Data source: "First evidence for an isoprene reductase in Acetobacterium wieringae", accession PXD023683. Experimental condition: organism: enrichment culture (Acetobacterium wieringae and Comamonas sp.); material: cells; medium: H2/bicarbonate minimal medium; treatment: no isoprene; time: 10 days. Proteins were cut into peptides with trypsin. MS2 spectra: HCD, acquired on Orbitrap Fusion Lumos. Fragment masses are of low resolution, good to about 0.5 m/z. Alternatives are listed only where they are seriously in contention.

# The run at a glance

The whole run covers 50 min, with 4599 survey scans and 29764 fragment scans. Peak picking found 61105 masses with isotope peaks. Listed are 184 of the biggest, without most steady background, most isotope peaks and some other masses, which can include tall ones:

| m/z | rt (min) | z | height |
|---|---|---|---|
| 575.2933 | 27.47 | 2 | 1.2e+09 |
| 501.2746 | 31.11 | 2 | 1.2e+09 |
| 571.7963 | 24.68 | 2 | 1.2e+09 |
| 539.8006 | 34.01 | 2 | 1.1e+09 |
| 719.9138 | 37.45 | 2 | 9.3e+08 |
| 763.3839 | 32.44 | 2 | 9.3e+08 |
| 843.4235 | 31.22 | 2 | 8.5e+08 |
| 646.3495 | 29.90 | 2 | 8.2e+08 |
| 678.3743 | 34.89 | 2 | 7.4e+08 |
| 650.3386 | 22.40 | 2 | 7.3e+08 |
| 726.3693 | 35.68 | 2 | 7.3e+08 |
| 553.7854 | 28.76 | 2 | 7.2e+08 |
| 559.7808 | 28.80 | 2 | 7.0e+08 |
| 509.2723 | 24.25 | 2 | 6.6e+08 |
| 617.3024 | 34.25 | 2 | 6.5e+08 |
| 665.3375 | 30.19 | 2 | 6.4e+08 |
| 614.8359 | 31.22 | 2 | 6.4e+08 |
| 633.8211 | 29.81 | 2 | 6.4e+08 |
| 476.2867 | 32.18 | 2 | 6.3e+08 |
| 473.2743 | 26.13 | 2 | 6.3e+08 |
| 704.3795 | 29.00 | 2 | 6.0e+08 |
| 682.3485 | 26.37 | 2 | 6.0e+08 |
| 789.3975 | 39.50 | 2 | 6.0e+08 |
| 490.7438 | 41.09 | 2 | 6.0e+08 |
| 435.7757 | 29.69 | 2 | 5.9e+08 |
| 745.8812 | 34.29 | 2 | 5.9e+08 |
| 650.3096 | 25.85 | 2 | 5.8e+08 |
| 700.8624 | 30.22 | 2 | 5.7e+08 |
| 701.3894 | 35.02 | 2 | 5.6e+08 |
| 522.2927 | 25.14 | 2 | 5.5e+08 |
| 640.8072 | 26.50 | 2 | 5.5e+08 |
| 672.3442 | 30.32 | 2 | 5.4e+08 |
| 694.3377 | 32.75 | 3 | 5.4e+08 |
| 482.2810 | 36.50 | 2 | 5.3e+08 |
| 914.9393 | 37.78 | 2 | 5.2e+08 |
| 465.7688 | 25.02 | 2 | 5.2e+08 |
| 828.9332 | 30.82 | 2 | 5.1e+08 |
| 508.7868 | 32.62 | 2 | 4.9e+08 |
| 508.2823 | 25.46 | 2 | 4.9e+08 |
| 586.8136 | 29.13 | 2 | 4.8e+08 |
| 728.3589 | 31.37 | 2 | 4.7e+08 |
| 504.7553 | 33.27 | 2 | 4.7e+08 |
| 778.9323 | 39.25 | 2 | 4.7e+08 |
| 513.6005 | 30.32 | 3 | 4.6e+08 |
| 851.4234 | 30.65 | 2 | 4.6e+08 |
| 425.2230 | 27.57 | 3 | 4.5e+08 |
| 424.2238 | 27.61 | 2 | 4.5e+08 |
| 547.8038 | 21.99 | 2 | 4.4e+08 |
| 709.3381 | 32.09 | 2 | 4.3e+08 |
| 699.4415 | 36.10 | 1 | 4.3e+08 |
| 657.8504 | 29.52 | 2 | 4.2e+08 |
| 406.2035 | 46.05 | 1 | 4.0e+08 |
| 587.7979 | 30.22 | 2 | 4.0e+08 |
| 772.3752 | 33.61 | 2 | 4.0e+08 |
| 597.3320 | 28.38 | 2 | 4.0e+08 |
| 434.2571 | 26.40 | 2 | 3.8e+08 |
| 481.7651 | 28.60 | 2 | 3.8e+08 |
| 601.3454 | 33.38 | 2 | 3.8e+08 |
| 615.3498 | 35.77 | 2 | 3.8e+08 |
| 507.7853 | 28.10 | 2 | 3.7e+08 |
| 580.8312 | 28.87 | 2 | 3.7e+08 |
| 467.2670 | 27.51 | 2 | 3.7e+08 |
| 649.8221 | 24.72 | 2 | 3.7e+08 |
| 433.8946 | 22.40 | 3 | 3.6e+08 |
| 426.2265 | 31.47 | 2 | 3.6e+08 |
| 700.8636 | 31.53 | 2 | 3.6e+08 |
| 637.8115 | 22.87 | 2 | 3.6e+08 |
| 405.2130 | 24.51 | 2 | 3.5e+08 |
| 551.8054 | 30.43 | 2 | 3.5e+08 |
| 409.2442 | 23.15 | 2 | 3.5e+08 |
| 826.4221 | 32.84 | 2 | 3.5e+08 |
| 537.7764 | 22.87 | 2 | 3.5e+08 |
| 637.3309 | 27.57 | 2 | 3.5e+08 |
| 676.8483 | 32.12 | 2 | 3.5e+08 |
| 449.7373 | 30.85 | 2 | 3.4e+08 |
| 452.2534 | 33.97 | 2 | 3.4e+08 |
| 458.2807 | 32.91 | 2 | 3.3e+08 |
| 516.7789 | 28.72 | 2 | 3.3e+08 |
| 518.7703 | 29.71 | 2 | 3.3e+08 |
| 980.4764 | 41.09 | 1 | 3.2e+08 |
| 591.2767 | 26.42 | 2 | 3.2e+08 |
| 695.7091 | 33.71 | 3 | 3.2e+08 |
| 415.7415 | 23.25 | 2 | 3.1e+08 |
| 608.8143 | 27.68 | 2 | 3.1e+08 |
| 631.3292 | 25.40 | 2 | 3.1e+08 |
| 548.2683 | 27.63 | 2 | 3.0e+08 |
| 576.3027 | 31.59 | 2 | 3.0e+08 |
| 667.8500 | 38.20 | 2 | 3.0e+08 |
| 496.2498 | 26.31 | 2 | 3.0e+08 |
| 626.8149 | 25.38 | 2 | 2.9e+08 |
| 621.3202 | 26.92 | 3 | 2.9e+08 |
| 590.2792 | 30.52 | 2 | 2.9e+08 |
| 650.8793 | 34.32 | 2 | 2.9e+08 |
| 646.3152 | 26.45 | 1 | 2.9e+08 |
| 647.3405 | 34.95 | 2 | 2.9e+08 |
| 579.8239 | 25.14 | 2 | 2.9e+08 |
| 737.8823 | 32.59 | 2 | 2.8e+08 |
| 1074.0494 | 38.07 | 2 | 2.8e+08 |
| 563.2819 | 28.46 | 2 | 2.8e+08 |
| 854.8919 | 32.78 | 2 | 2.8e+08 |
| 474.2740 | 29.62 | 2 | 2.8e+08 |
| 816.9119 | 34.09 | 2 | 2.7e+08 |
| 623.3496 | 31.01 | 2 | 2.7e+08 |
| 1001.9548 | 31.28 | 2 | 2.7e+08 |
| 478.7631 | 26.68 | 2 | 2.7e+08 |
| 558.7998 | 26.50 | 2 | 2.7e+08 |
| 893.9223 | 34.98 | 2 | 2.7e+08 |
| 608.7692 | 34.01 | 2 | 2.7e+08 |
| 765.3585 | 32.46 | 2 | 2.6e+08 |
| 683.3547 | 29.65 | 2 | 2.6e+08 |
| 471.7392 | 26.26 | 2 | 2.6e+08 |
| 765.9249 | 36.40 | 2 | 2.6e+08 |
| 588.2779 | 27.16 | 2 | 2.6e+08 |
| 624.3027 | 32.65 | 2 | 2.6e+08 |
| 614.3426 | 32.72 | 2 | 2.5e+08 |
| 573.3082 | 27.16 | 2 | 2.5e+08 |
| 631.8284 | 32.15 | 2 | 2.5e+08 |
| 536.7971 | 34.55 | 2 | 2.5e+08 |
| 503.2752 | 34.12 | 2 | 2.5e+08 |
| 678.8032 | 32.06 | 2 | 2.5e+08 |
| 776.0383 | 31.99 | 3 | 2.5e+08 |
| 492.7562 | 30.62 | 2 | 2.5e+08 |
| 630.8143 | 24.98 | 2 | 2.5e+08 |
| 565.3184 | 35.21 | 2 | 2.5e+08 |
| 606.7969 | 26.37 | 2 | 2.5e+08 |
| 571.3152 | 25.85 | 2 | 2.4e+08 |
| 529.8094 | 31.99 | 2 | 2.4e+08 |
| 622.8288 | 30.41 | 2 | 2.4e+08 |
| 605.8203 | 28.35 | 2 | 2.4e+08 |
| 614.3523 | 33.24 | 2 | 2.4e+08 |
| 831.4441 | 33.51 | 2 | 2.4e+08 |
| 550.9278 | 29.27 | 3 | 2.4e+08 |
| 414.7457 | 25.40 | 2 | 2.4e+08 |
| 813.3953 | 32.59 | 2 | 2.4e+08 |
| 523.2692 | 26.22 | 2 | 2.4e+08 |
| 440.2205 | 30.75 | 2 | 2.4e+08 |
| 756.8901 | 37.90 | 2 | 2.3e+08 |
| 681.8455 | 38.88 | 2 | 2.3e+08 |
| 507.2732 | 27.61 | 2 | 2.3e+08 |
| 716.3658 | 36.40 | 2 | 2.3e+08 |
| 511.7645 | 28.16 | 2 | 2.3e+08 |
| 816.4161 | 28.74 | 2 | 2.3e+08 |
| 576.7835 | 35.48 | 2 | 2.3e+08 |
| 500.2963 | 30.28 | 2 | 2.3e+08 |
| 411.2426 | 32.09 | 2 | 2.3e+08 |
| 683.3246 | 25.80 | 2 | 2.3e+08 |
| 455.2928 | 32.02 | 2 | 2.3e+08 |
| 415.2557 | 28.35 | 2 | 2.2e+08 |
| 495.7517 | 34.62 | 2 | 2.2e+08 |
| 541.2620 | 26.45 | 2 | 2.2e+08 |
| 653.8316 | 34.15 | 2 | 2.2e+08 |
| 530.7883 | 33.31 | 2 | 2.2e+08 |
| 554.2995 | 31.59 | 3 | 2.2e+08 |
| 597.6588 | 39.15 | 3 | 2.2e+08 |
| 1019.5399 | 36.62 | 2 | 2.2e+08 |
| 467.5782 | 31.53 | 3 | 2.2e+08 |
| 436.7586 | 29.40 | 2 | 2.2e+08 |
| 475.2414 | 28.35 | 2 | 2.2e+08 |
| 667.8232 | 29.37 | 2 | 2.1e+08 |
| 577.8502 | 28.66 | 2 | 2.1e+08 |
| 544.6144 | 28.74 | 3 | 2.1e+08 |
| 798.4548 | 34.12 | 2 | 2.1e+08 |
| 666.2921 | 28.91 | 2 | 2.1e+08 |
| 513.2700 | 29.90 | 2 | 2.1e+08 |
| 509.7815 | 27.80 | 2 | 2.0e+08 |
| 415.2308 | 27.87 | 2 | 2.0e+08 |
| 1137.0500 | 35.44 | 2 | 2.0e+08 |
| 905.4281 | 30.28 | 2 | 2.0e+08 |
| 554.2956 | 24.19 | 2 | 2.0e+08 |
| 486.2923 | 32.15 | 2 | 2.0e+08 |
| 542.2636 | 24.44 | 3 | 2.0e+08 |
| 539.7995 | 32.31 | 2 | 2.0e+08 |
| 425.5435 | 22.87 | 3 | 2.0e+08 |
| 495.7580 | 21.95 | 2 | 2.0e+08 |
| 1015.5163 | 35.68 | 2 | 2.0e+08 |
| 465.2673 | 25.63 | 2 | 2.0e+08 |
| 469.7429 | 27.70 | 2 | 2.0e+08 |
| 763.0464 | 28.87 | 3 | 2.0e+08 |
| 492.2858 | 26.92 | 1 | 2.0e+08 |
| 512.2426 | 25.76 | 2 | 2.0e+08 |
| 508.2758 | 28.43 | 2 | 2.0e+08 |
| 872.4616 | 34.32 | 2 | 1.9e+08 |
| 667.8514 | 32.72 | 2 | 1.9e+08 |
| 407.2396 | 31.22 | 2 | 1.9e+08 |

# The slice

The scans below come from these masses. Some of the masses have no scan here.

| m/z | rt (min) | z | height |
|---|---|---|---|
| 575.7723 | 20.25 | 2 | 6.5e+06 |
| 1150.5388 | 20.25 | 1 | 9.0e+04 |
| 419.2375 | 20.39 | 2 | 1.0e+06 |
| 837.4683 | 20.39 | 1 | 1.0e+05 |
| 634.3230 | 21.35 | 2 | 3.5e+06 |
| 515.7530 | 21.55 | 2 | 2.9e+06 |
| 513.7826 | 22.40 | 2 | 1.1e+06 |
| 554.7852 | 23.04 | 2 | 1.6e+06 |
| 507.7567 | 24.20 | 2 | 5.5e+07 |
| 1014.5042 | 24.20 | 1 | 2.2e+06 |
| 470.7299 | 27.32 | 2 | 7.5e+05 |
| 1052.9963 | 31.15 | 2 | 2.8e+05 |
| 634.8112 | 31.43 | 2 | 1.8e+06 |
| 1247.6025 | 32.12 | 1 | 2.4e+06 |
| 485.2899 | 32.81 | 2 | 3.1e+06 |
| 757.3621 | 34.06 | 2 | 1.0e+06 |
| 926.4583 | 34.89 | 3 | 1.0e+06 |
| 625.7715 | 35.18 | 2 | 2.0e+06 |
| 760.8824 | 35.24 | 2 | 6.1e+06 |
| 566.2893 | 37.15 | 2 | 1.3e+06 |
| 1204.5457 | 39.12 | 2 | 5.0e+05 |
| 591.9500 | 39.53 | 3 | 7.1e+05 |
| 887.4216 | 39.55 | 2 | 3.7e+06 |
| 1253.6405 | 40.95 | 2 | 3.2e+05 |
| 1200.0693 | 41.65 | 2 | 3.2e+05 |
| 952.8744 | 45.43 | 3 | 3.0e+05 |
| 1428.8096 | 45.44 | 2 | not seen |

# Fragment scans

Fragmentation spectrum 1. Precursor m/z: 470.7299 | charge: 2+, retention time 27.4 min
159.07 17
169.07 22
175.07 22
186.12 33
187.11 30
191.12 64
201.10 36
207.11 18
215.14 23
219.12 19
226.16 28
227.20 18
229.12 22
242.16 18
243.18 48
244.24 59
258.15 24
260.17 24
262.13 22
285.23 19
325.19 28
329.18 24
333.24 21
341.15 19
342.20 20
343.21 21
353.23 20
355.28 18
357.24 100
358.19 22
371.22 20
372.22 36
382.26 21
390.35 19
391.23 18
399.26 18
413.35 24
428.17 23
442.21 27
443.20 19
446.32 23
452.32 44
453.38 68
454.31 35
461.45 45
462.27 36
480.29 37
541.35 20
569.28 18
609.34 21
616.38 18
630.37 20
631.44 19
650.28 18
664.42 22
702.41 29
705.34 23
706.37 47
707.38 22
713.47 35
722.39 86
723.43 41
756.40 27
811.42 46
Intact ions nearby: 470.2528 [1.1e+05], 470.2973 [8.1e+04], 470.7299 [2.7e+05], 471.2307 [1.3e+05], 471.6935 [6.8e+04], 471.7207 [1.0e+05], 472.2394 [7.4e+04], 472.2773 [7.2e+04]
Sequences that fit:
* AFNQFADK: 0.90
Ion assignments:
a2: 191.12
b2-H2O: 201.10
b2: 219.12
y2: 262.13
y3 or b3: 333.24
y4: 480.29
y6: 722.39
y6 M+1: 723.43

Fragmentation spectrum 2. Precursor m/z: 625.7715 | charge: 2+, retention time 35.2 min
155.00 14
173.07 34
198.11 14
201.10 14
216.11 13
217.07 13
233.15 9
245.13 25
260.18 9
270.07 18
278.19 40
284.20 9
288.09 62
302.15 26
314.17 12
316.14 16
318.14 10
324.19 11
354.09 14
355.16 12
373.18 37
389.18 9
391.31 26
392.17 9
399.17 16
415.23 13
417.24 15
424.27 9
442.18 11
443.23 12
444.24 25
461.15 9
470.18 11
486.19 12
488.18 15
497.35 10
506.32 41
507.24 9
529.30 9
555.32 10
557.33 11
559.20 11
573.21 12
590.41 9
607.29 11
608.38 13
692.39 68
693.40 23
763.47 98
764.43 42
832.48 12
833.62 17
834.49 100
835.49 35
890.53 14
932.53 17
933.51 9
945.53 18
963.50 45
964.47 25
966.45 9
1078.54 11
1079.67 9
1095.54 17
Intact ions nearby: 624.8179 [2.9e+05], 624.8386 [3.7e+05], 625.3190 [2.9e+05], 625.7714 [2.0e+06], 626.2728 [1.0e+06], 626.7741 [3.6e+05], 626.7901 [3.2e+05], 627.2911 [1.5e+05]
Sequences that fit:
* DGDEAAWDIMK: 0.99
Ion assignments:
b2-H2O: 155.00
b2: 173.07
y2-H2O or a3: 260.18
b3-H2O: 270.07
y2: 278.19
b3: 288.09
a4: 389.18
y3: 391.31
y3 M+1: 392.17
b4-H2O: 399.17
b4: 417.24
b5-H2O: 470.18
b5: 488.18
y4: 506.32
y4 M+1: 507.24
b6: 559.20
y5: 692.39
y5 M+1: 693.40
y6: 763.47
y6 M+1: 764.43
y7: 834.49
y7 M+1: 835.49
y8: 963.50
y8 M+1: 964.47
y9: 1078.54
y9 M+1: 1079.67

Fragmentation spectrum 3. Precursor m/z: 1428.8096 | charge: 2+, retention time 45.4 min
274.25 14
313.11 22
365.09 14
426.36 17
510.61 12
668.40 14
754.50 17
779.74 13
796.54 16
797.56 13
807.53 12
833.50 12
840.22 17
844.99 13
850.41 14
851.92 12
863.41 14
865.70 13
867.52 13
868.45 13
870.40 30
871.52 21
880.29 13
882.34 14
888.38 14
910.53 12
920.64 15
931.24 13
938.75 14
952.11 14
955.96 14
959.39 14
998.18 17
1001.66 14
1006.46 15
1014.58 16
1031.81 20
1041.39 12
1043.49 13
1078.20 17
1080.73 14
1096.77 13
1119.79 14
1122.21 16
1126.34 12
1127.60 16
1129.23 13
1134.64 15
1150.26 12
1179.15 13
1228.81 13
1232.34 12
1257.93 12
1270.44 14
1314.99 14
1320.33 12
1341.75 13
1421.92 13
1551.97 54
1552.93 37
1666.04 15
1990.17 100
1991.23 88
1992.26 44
Sequences that fit:
* AQLIIEGAAPVELPILTGTVGPDVIDVR: 0.90
Ion assignments:
y2: 274.25
b3: 313.11
b4: 426.36
b6: 668.40
b8: 796.54
b9-NH3: 850.41
b9: 867.52
y8: 870.40
y8 M+1: 871.52
y11: 1127.60
y12: 1228.81
y13: 1341.75
y15: 1551.97
y15 M+1: 1552.93
y19: 1990.17
y19 M+1: 1991.23

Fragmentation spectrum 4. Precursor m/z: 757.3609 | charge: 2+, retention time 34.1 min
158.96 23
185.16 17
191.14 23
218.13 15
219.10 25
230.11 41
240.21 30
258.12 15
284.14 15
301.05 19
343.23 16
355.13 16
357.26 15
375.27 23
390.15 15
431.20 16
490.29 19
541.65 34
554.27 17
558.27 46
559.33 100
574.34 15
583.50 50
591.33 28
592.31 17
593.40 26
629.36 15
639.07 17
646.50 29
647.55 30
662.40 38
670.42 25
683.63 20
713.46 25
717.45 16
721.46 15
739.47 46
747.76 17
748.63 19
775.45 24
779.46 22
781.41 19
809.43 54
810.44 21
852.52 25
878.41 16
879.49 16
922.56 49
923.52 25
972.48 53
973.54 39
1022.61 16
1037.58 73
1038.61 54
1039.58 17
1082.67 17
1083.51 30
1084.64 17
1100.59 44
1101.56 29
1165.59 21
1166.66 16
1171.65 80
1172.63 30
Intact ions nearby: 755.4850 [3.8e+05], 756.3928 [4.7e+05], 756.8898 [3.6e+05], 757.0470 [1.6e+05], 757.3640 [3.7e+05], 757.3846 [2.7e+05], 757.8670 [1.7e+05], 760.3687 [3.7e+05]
Sequences that fit:
* SAALAQYFATDEAR: 0.90
Ion assignments:
b3: 230.11
b4: 343.23
y3-H2O: 357.26
y3: 375.27
y4: 490.29
y5-NH3: 574.34
y5: 591.33
y6: 662.40
parent-H2O(2+): 748.63
y7: 809.43
y7 M+1: 810.44
b8: 852.52
y8: 972.48
y8 M+1: 973.54
y9: 1100.59
y9 M+1: 1101.56
y10: 1171.65
y10 M+1: 1172.63

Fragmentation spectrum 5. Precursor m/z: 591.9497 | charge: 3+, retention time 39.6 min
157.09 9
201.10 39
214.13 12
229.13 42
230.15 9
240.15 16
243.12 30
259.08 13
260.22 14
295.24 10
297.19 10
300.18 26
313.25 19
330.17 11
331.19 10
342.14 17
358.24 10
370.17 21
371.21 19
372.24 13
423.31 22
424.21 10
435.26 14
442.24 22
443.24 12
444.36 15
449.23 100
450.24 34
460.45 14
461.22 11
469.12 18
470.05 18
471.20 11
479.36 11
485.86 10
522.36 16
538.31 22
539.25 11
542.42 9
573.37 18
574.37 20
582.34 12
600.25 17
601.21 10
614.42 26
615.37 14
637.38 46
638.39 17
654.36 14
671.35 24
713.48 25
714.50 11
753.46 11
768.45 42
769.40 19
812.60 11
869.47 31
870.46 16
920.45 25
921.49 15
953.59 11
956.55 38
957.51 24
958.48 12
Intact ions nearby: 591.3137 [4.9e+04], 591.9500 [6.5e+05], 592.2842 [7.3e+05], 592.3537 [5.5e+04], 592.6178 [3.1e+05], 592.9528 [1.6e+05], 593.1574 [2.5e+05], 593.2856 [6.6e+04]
Sequences that fit:
* NQVEEAFSTMDVYLK: 0.99
Ion assignments:
b2: 243.12
y2: 260.22
b3: 342.14
y3: 423.31
y7(2+): 435.26
b8-H2O(2+): 444.36
y4: 522.36
b5-H2O: 582.34
b5: 600.25
y5: 637.38
y5 M+1: 638.39
b6-NH3: 654.36
b6: 671.35
y6: 768.45
y6 M+1: 769.40
y7: 869.47
y7 M+1: 870.46
y8: 956.55
y8 M+1: 957.51

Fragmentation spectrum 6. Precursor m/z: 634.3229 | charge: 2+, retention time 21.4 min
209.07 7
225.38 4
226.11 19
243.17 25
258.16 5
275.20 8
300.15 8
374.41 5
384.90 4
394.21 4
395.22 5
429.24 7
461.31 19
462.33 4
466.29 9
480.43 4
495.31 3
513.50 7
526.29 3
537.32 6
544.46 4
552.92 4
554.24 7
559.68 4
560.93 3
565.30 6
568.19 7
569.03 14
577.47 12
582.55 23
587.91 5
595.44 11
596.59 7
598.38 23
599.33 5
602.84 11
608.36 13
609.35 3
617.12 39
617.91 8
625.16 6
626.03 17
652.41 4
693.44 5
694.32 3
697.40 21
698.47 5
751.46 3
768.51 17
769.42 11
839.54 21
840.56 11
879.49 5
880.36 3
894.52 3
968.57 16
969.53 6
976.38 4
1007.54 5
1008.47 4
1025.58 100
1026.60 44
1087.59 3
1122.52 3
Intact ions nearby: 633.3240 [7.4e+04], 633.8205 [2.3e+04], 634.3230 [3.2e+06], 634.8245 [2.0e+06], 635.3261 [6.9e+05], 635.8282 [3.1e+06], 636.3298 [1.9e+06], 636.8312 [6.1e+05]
Sequences that fit:
* NQGEAAVHSVQK: 0.99
Ion assignments:
b2-NH3: 226.11
b2: 243.17
y2-NH3: 258.16
y2: 275.20
b3: 300.15
y3: 374.41
y7(2+): 384.90
b4: 429.24
y4: 461.31
y4 M+1: 462.33
y10(2+): 513.50
b6-NH3: 554.24
y11(2+): 577.47
y5: 598.38
y5 M+1: 599.33
b7-H2O: 652.41
y6: 697.40
y6 M+1: 698.47
y7-NH3: 751.46
y7: 768.51
y8: 839.54
y8 M+1: 840.56
b9: 894.52
y9: 968.57
y9 M+1: 969.53
y10-H2O: 1007.54
y10: 1025.58
y10 M+1: 1026.60

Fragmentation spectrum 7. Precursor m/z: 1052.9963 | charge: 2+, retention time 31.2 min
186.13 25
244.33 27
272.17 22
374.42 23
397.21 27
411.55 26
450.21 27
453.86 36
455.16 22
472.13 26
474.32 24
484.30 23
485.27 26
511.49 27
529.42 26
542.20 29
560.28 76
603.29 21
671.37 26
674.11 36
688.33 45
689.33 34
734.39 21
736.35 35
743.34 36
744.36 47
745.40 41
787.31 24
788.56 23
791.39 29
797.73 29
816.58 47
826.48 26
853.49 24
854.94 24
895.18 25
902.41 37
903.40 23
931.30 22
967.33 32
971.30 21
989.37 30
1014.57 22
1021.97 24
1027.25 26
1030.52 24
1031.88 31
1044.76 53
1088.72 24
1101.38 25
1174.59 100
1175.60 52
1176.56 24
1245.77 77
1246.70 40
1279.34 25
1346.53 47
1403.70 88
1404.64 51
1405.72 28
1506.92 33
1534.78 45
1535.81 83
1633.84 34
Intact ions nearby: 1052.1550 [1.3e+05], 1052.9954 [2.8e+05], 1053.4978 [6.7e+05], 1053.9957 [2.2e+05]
Sequences that fit:
* GELGDVMGTAGSENVQGEVQK: 0.99
Ion assignments:
a3: 272.17
y3: 374.42
b5-NH3: 455.16
b5: 472.13
y4-H2O: 485.27
y5: 560.28
y6-NH3: 671.37
y13(2+): 674.11
y6: 688.33
y7: 787.31
b10: 931.30
y9: 1030.52
y11: 1174.59
y11 M+1: 1175.60
y12: 1245.77
y12 M+1: 1246.70
y13: 1346.53
y14: 1403.70
y14 M+1: 1404.64
y15: 1534.78
y16: 1633.84

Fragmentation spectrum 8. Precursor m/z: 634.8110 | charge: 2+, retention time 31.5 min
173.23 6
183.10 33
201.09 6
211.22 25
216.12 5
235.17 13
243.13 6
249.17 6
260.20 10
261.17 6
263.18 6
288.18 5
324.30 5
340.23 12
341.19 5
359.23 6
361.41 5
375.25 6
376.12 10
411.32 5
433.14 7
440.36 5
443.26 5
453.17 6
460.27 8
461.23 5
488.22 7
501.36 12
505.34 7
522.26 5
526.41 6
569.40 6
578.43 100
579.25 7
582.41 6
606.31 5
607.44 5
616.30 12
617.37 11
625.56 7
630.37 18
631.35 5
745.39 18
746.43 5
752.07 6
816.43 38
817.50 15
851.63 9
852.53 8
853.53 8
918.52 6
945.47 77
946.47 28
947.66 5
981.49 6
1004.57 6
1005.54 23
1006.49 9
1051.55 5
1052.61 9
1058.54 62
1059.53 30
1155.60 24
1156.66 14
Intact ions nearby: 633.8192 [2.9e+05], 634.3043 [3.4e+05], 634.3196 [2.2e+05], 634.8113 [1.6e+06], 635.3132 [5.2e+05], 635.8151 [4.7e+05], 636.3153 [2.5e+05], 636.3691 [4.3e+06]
Sequences that fit:
* IPLEADEYYR: 0.98
Ion assignments:
a2: 183.10
b2: 211.22
b3: 324.30
y3: 501.36
y9(2+): 578.43
y4: 630.37
y4 M+1: 631.35
y5: 745.39
y5 M+1: 746.43
y6: 816.43
y6 M+1: 817.50
y7: 945.47
y7 M+1: 946.47
y8: 1058.54
y8 M+1: 1059.53
y9: 1155.60
y9 M+1: 1156.66

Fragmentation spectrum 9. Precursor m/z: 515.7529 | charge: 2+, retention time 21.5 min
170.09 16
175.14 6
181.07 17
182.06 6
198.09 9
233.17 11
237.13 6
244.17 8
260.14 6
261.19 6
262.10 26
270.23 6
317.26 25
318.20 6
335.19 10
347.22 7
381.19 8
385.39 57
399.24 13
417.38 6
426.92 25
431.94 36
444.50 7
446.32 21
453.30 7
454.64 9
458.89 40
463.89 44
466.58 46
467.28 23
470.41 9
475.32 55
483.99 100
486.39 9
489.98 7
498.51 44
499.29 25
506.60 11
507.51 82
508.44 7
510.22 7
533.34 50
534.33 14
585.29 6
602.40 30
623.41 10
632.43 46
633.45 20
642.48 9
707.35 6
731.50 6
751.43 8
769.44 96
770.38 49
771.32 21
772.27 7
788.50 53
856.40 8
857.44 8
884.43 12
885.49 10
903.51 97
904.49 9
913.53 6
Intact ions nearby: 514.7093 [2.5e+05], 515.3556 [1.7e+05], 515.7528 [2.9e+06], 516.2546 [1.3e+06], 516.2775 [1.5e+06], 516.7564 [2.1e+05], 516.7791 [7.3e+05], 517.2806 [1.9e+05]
Sequences that fit:
* NM(ox)HVSEGLK: 0.99
Ion assignments:
b2-H2O: 244.17
y2: 260.14
b2: 262.10
y3: 317.26
b3-H2O: 381.19
y7(2+): 385.39
b3: 399.24
y4: 446.32
y8(2+): 458.89
parent-H2O(2+): 506.60
y5: 533.34
y5 M+1: 534.33
b5: 585.29
y6: 632.43
y6 M+1: 633.45
y7-H2O: 751.43
y7: 769.44
y7 M+1: 770.38
a8: 856.40
b8: 884.43

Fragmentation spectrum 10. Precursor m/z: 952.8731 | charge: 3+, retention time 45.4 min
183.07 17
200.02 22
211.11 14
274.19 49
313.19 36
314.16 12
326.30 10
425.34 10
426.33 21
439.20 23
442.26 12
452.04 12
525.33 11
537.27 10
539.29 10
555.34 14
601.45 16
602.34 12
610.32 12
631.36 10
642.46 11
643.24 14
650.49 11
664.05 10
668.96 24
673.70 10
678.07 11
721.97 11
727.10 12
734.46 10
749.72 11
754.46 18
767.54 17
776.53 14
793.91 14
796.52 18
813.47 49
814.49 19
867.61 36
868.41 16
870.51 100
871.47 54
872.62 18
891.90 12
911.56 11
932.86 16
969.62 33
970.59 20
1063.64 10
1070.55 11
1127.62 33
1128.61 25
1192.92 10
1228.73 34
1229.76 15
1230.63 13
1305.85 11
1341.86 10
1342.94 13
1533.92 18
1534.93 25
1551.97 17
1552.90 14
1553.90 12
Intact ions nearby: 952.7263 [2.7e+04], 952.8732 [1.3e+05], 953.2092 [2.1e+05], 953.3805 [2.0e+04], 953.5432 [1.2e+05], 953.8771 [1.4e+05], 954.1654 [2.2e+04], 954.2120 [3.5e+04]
The same neutral mass as scan 3, at another charge and at about the same time. Shared peaks include that scan's b4, b8, b9, y2, y8, y11, y12 and y15.
Sequences that fit:
* AQLIIEGAAPVELPILTGTVGPDVIDVR: 0.99
Ion assignments:
b2-NH3: 183.07
b2: 200.02
y2: 274.19
b3: 313.19
b4: 426.33
b5: 539.29
y5: 601.45
b6-H2O: 650.49
b15-H2O(2+): 749.72
y15-H2O(2+): 767.54
y15(2+): 776.53
b8: 796.52
y7: 813.47
y7 M+1: 814.49
b9: 867.61
y8: 870.51
y8 M+1: 871.47
y9: 969.62
y9 M+1: 970.59
b11: 1063.64
y10: 1070.55
y11: 1127.62
y11 M+1: 1128.61
y12: 1228.73
y12 M+1: 1229.76
b13: 1305.85
y13 or b27(2+): 1341.86
y15-H2O: 1533.92
y15-NH3: 1534.93
y15: 1551.97
y15 M+1: 1552.90

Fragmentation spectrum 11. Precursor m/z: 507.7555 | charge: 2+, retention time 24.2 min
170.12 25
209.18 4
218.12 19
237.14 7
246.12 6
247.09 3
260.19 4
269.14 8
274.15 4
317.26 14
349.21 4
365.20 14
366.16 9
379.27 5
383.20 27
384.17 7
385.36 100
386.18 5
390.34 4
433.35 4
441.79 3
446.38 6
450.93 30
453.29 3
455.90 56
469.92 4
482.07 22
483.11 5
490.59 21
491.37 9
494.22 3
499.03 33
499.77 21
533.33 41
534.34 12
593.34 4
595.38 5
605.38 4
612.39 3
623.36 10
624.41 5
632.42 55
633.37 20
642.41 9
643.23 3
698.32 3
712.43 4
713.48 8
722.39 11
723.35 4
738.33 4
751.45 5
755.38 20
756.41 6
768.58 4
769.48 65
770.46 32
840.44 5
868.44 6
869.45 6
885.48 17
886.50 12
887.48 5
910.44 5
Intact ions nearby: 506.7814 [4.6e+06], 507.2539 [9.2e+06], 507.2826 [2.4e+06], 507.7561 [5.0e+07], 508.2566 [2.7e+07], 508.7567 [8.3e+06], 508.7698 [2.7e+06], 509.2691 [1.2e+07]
Compared with scan 9, this peptide measures about 15.99 Da lighter. Shared peaks include scan 9's y2, y3, y4, y5, y6, y7 and y7(2+). Shifted by that mass, divided by the ion's charge: that scan's b2 to 246.12, b3 to 383.20, b8 to 868.44, y8(2+) to 450.93.
Sequences that fit:
* NMHVSEGLK: 0.99
Ion assignments:
a2: 218.12
b2: 246.12
y2: 260.19
y3: 317.26
b3-H2O: 365.20
b3: 383.20
b3 M+1: 384.17
y7(2+): 385.36
y4: 446.38
y8(2+): 450.93
parent-H2O(2+): 499.03
y5: 533.33
y5 M+1: 534.34
y6: 632.42
y6 M+1: 633.37
b6: 698.32
b7-NH3: 738.33
y7-H2O: 751.45
b7: 755.38
b7 M+1: 756.41
y7: 769.48
y7 M+1: 770.46
a8: 840.44
b8: 868.44

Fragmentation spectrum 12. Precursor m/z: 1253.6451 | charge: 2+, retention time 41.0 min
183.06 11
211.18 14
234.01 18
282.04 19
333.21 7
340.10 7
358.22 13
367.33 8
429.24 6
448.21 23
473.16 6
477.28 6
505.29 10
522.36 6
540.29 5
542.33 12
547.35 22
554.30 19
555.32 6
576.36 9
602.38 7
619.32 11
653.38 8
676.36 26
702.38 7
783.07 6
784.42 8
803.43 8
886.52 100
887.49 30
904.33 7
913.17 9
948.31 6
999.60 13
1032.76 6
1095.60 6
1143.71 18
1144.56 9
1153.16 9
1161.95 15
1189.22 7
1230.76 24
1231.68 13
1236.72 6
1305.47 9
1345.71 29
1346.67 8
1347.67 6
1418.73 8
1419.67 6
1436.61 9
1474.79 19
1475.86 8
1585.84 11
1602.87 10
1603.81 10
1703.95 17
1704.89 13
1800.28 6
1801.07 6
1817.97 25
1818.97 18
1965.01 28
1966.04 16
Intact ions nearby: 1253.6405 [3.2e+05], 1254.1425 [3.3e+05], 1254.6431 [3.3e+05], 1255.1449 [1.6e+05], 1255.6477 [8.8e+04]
Sequences that fit:
* IAPIFFNTQEDSGSLPIEVDVSK: 0.98
Ion assignments:
y2: 234.01
b3: 282.04
y3: 333.21
a4: 367.33
y4: 448.21
b5: 542.33
y5: 547.35
y6: 676.36
b7: 803.43
y8: 886.52
y8 M+1: 887.49
y9: 999.60
b9: 1032.76
y11: 1143.71
y21(2+): 1161.95
y12: 1230.76
y12 M+1: 1231.68
y13: 1345.71
y14: 1474.79
y14 M+1: 1475.86
y15-NH3: 1585.84
y15: 1602.87
y16: 1703.95
y16 M+1: 1704.89
y17: 1817.97
y17 M+1: 1818.97
y18: 1965.01
y18 M+1: 1966.04

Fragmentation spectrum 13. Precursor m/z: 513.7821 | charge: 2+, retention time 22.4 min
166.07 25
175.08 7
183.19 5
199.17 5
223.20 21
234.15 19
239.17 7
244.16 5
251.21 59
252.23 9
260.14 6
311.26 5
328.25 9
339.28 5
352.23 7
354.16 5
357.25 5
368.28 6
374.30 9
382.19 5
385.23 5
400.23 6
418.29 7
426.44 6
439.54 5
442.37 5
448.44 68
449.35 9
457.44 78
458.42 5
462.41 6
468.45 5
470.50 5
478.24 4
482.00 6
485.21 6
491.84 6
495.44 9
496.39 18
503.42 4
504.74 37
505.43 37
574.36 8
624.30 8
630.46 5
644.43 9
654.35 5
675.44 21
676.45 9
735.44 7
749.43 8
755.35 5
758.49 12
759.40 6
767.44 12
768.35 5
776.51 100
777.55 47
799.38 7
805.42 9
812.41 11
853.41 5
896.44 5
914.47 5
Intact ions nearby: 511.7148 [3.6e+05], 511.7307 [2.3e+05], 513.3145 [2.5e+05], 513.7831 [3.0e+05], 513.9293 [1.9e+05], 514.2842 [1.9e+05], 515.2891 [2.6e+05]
Sequences that fit:
* IHTTAENLK: 0.99
Ion assignments:
a2: 223.20
b2-NH3: 234.15
b2: 251.21
y2: 260.14
b3: 352.23
y3-NH3: 357.25
y3: 374.30
y8-H2O(2+): 448.44
y8(2+): 457.44
a5: 496.39
y4: 503.42
parent-H2O(2+): 504.74
y5: 574.36
y6: 675.44
y6 M+1: 676.45
b7-H2O: 749.43
y7-H2O: 758.49
b7: 767.44
b7 M+1: 768.35
y7: 776.51
y7 M+1: 777.55

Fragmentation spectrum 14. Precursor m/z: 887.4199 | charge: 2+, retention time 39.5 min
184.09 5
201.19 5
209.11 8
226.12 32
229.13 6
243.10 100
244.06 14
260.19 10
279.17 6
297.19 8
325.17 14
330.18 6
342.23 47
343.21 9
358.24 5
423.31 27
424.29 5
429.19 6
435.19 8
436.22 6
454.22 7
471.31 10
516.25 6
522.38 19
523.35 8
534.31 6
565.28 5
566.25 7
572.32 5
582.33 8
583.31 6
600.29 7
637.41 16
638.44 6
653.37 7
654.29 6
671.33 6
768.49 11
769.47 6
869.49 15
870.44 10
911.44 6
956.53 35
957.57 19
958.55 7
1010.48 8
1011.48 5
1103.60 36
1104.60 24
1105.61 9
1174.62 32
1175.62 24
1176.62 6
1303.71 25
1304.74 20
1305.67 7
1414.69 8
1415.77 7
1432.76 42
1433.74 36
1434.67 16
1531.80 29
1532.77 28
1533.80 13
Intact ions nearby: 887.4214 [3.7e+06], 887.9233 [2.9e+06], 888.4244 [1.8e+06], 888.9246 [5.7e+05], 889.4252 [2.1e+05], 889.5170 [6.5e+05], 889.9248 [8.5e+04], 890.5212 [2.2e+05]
Same neutral mass as scan 5, at another charge and at about the same time. Recurring here: scan 5's y2, y3, y4, y5, y6, y7, y7(2+) and y8.
Sequences that fit:
* NQVEEAFSTMDVYLK: 0.99
Ion assignments:
b2-NH3: 226.12
b2: 243.10
y2: 260.19
b3-NH3: 325.17
b3: 342.23
y3: 423.31
y3 M+1: 424.29
y7(2+): 435.19
b4-NH3: 454.22
b4: 471.31
y4: 522.38
y4 M+1: 523.35
a5: 572.32
b5-H2O: 582.33
b5: 600.29
y5: 637.41
y5 M+1: 638.44
b6-H2O: 653.37
b6: 671.33
y6: 768.49
y6 M+1: 769.47
y7: 869.49
y7 M+1: 870.44
y8: 956.53
y8 M+1: 957.57
y9: 1103.60
y9 M+1: 1104.60
y10: 1174.62
y10 M+1: 1175.62
y11: 1303.71
y11 M+1: 1304.74
y12-H2O: 1414.69
y12: 1432.76
y12 M+1: 1433.74
y13: 1531.80
y13 M+1: 1532.77

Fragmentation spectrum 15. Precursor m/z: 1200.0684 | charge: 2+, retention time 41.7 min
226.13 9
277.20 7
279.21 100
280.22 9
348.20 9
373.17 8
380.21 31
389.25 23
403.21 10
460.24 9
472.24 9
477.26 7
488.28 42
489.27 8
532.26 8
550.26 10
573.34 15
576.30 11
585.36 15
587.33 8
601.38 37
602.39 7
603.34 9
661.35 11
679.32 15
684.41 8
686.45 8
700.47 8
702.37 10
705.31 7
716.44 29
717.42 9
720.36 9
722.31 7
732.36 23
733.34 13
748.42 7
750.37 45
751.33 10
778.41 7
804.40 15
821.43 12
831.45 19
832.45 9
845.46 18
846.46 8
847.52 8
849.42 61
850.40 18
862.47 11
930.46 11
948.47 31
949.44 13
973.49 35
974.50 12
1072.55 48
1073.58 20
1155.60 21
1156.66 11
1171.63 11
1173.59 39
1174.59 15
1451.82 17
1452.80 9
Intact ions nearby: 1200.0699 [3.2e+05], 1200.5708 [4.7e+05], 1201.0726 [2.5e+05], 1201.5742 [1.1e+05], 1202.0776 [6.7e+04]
Sequences that fit:
* SGEEFEAVVPQYVIDEQVTPY: 0.90
Ion assignments:
y2: 279.21
y3: 380.21
b4: 403.21
b5-H2O: 532.26
b5: 550.26
b6-H2O: 661.35
b6: 679.32
a7: 722.31
b7-H2O: 732.36
b7-H2O M+1: 733.34
b7: 750.37
b7 M+1: 751.33
a8: 821.43
b8-H2O: 831.45
b8-H2O M+1: 832.45
b8: 849.42
b8 M+1: 850.40
b9-H2O: 930.46
b9: 948.47
b9 M+1: 949.44
b11-H2O: 1155.60
b11-H2O M+1: 1156.66
b11: 1173.59
b11 M+1: 1174.59
y12: 1451.82
y12 M+1: 1452.80

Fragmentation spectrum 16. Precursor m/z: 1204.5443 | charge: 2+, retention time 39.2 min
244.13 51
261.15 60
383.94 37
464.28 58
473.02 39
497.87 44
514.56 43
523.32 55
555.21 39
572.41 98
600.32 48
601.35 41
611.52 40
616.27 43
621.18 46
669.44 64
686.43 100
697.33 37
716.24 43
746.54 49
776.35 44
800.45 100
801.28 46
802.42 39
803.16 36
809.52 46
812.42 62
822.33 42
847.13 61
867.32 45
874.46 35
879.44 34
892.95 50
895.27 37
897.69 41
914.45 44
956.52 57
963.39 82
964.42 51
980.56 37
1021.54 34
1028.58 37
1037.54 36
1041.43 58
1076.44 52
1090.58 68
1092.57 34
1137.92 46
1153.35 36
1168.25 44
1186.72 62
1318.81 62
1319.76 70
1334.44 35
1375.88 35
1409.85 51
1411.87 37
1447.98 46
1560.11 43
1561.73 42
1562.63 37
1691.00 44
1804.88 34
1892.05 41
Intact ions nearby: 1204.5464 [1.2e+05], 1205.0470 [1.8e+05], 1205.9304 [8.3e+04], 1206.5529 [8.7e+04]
Sequences that fit:
* NSNDSSLENELELYNYYVNK: 0.99
Ion assignments:
y2: 261.15
y4: 523.32
y5: 686.43
y6: 800.45
y6 M+1: 801.28
y7: 963.39
y7 M+1: 964.42
y8: 1076.44
b10: 1090.58
y10: 1318.81
y11: 1447.98
y12: 1561.73
y12 M+1: 1562.63
y13: 1691.00

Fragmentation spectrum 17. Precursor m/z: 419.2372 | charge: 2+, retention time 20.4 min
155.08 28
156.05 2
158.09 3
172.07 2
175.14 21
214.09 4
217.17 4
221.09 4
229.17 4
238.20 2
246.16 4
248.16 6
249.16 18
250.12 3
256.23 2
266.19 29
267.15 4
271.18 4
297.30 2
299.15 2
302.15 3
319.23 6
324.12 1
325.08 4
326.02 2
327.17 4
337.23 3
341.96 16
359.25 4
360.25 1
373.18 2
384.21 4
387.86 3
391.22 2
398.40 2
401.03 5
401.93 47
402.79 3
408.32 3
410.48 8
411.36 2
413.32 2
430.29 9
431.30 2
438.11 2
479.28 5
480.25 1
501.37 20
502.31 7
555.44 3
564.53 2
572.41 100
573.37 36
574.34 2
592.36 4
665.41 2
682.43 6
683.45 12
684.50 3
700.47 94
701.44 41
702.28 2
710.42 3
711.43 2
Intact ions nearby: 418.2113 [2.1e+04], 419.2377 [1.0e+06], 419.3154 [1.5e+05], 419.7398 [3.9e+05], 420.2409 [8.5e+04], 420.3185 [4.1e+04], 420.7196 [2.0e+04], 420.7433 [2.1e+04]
Sequences that fit:
* HQAAAIAR: 0.99
Ion assignments:
y1-NH3: 158.09
y1: 175.14
y2-NH3: 229.17
y2: 246.16
b2-H2O: 248.16
b2-NH3: 249.16
b2: 266.19
b3-H2O: 319.23
b3: 337.23
y3: 359.25
b4: 408.32
y4: 430.29
y4 M+1: 431.30
b5: 479.28
b5 M+1: 480.25
y5: 501.37
y5 M+1: 502.31
y6-NH3: 555.44
y6: 572.41
y6 M+1: 573.37
b6: 592.36
y7-H2O: 682.43
y7-NH3: 683.45
y7-NH3 M+1: 684.50
y7: 700.47
y7 M+1: 701.44

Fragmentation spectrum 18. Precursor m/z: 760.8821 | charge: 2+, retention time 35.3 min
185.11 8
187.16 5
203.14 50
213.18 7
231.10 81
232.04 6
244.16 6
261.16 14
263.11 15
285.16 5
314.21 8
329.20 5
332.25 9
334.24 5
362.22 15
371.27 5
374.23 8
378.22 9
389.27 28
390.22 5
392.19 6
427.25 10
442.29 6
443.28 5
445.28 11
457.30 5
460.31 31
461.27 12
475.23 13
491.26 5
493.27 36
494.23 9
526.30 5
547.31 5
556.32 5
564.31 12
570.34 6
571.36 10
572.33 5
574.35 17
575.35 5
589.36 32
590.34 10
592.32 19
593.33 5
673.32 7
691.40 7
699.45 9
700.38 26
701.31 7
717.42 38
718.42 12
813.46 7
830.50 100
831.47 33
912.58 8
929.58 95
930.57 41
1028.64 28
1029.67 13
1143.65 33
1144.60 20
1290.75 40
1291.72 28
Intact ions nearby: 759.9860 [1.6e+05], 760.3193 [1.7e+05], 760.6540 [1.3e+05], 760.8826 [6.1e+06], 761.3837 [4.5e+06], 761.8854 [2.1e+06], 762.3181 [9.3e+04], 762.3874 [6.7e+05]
Sequences that fit:
* TEFDVVLQEAGANK: 0.99
Ion assignments:
a2: 203.14
b2-H2O: 213.18
b2: 231.10
y2-NH3: 244.16
y2: 261.16
y3-H2O: 314.21
y3: 332.25
y4-H2O: 371.27
b3: 378.22
y4: 389.27
y4 M+1: 390.22
y5-H2O: 442.29
y5: 460.31
y5 M+1: 461.27
b4-H2O: 475.23
b4: 493.27
b4 M+1: 494.23
a5: 564.31
y6-H2O: 571.36
b5-H2O: 574.35
b5-H2O M+1: 575.35
y6: 589.36
y6 M+1: 590.34
b5: 592.32
b5 M+1: 593.33
b6-H2O: 673.32
b6: 691.40
y7-H2O: 699.45
y7-NH3: 700.38
y7-NH3 M+1: 701.31
y7: 717.42
y7 M+1: 718.42
y8-NH3: 813.46
y8: 830.50
y8 M+1: 831.47
y9-NH3: 912.58
y9: 929.58
y9 M+1: 930.57
y10: 1028.64
y10 M+1: 1029.67
y11: 1143.65
y11 M+1: 1144.60
y12: 1290.75
y12 M+1: 1291.72

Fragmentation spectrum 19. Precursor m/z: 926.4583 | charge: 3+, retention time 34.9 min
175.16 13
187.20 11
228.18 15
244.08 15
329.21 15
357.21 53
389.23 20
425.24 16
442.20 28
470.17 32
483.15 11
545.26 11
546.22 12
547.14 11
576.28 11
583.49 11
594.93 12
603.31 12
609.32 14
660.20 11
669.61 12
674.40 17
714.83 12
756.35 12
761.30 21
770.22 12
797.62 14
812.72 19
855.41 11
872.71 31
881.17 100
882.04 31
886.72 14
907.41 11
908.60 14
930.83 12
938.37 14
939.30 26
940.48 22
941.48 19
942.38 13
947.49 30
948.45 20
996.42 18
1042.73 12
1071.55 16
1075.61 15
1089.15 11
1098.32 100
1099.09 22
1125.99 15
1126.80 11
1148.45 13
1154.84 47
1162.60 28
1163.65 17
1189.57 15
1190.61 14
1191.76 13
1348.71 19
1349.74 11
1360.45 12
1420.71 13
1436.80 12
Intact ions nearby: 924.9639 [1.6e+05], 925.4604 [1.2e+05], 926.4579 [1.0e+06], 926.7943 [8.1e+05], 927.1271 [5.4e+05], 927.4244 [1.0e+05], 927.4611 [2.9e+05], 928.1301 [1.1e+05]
Sequences that fit:
* LGGEIIGFDDPNNSSVSKGESLGDTIR: 0.99
Ion assignments:
y1: 175.16
b3: 228.18
a4: 329.21
b4: 357.21
y3: 389.23
b5: 470.17
b6: 583.49
y6: 674.40
y7: 761.30
y22(3+): 770.22
y17(2+): 881.17
y18(2+): 938.37
y9: 947.49
y9 M+1: 948.45
y10: 1075.61
y21-H2O(2+): 1089.15
y21(2+): 1098.32
y22(2+): 1154.84
y11: 1162.60
y11 M+1: 1163.65
y13: 1348.71
y13 M+1: 1349.74

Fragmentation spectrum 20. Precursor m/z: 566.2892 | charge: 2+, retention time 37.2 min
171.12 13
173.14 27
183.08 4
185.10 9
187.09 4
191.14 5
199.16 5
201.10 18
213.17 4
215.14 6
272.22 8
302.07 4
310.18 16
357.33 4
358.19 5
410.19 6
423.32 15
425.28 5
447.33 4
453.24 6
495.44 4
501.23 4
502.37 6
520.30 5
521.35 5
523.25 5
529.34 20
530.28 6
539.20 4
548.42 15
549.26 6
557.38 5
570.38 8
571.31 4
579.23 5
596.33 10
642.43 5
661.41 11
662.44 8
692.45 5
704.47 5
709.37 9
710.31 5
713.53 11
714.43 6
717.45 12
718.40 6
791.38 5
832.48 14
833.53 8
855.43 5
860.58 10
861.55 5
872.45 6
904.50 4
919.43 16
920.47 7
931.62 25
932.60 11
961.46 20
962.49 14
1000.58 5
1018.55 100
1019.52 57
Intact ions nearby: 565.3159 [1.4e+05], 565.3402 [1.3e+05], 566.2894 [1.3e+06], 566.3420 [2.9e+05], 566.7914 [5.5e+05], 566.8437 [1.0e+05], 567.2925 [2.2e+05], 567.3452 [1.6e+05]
Sequences that fit:
* IGEDFFLYK: 0.99
Ion assignments:
b2: 171.12
a3: 272.22
y2: 310.18
y3: 423.32
parent-H2O(2+): 557.38
y4: 570.38
b6: 709.37
b6 M+1: 710.31
y5: 717.45
y5 M+1: 718.40
y6: 832.48
y6 M+1: 833.53
y7: 961.46
y7 M+1: 962.49
y8-H2O: 1000.58
y8: 1018.55
y8 M+1: 1019.52

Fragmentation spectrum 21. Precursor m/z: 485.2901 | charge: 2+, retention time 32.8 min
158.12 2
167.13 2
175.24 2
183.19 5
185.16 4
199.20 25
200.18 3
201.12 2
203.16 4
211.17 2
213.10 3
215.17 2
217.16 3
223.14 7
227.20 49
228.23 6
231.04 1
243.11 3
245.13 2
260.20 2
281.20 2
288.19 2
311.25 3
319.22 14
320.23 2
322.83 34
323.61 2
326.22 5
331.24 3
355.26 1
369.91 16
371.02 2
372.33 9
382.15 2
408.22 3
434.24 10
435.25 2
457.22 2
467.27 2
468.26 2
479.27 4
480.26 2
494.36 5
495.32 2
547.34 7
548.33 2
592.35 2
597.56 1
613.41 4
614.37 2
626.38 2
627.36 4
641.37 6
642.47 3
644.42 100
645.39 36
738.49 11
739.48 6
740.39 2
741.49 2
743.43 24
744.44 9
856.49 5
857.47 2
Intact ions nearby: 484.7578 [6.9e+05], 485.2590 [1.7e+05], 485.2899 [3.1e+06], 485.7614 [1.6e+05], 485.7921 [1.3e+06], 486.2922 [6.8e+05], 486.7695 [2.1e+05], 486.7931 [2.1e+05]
Sequences that fit:
* LLVPIDGSR: 0.95
Ion assignments:
y1: 175.24
a2: 199.20
b2: 227.20
y2-NH3: 245.13
y3: 319.22
y6(2+): 322.83
b3: 326.22
y7(2+): 372.33
y4: 434.24
y4 M+1: 435.25
y5: 547.34
y5 M+1: 548.33
y6-H2O: 626.38
y6-NH3: 627.36
y6: 644.42
y6 M+1: 645.39
y7: 743.43
y7 M+1: 744.44
y8: 856.49
y8 M+1: 857.47

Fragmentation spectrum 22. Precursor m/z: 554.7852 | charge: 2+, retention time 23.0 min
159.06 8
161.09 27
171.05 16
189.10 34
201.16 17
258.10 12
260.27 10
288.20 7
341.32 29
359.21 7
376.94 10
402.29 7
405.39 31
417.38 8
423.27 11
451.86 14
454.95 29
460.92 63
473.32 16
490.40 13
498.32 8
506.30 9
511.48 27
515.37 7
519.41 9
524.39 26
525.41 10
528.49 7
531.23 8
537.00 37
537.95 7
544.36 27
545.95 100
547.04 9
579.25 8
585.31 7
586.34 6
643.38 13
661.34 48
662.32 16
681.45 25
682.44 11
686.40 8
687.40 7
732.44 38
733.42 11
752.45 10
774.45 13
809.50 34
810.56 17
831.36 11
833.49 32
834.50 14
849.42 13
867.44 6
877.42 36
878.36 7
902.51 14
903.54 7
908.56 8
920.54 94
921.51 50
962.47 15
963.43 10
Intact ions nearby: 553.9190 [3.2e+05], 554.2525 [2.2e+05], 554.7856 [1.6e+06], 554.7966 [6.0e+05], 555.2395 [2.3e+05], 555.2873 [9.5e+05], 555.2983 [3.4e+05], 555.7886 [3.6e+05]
Sequences that fit:
* STSTAHTYLK: 0.99
Ion assignments:
a2: 161.09
b2-H2O: 171.05
b2: 189.10
b3-H2O: 258.10
y2: 260.27
b4-H2O: 359.21
y7(2+): 417.38
y3: 423.27
y8(2+): 460.92
y4-H2O: 506.30
y9(2+): 511.48
y4: 524.39
y4 M+1: 525.41
parent-H2O(2+): 545.95
b6: 585.31
y5-H2O: 643.38
y5: 661.34
y5 M+1: 662.32
b7: 686.40
y6: 732.44
y6 M+1: 733.42
b8-H2O: 831.36
y7: 833.49
y7 M+1: 834.50
b8: 849.42
y8-H2O: 902.51
y8: 920.54
y8 M+1: 921.51
b9: 962.47
b9 M+1: 963.43

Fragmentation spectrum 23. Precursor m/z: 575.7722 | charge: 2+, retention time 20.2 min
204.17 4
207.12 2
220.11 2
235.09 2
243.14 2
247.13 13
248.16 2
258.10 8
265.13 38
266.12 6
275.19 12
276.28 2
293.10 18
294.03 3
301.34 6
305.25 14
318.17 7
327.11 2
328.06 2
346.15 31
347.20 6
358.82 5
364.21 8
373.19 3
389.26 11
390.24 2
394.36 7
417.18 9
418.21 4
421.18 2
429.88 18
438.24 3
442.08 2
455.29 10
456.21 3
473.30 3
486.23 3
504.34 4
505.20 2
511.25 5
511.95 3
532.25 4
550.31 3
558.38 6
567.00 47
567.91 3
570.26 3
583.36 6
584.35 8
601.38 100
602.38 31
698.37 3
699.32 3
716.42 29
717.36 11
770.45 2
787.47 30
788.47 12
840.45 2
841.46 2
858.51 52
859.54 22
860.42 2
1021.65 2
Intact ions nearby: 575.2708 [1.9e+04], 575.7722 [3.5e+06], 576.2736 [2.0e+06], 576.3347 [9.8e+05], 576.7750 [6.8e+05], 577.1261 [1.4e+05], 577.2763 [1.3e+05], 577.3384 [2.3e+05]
Sequences that fit:
* EYAADPDNKK: 0.99
Ion assignments:
a2: 265.13
b2-H2O or y2: 275.19
b2: 293.10
y5(2+): 301.34
b3-H2O: 346.15
y6(2+): 358.82
b3: 364.21
y3: 389.26
y3 M+1: 390.24
y7(2+): 394.36
b4-H2O: 417.18
y8(2+): 429.88
y4-H2O: 486.23
y4: 504.34
y9(2+): 511.25
b5-H2O: 532.25
b5: 550.31
parent-H2O(2+): 567.00
y5-H2O: 583.36
y5-NH3: 584.35
y5: 601.38
y5 M+1: 602.38
y6-H2O: 698.37
y6-NH3: 699.32
y6: 716.42
y6 M+1: 717.36
y7-NH3: 770.45
y7: 787.47
y7 M+1: 788.47
y8-H2O: 840.45
y8-NH3: 841.46
y8: 858.51
y8 M+1: 859.54
y9: 1021.65

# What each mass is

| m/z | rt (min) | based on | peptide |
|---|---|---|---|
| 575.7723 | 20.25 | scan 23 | EYAADPDNKK |
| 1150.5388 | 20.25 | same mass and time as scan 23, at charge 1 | EYAADPDNKK |
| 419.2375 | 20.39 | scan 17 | HQAAAIAR |
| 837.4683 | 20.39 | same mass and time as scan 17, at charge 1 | HQAAAIAR |
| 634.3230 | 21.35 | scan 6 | NQGEAAVHSVQK |
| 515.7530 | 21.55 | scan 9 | NM(ox)HVSEGLK |
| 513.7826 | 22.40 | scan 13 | IHTTAENLK |
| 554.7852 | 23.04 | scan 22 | STSTAHTYLK |
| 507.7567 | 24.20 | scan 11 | NMHVSEGLK |
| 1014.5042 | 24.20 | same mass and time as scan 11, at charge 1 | NMHVSEGLK |
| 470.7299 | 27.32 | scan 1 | AFNQFADK |
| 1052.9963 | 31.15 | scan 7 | GELGDVMGTAGSENVQGEVQK |
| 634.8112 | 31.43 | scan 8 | IPLEADEYYR |
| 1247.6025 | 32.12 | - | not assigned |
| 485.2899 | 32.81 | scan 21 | LLVPIDGSR |
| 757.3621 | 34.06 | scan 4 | SAALAQYFATDEAR |
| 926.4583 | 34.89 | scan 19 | LGGEIIGFDDPNNSSVSKGESLGDTIR |
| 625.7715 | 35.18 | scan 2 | DGDEAAWDIMK |
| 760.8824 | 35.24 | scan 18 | TEFDVVLQEAGANK |
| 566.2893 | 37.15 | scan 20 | IGEDFFLYK |
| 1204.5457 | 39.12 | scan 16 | NSNDSSLENELELYNYYVNK |
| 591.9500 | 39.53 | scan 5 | NQVEEAFSTMDVYLK |
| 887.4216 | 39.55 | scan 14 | NQVEEAFSTMDVYLK |
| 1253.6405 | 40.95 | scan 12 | IAPIFFNTQEDSGSLPIEVDVSK |
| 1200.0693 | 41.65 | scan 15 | SGEEFEAVVPQYVIDEQVTPY |
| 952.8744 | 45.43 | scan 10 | AQLIIEGAAPVELPILTGTVGPDVIDVR |
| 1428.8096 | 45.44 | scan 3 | AQLIIEGAAPVELPILTGTVGPDVIDVR |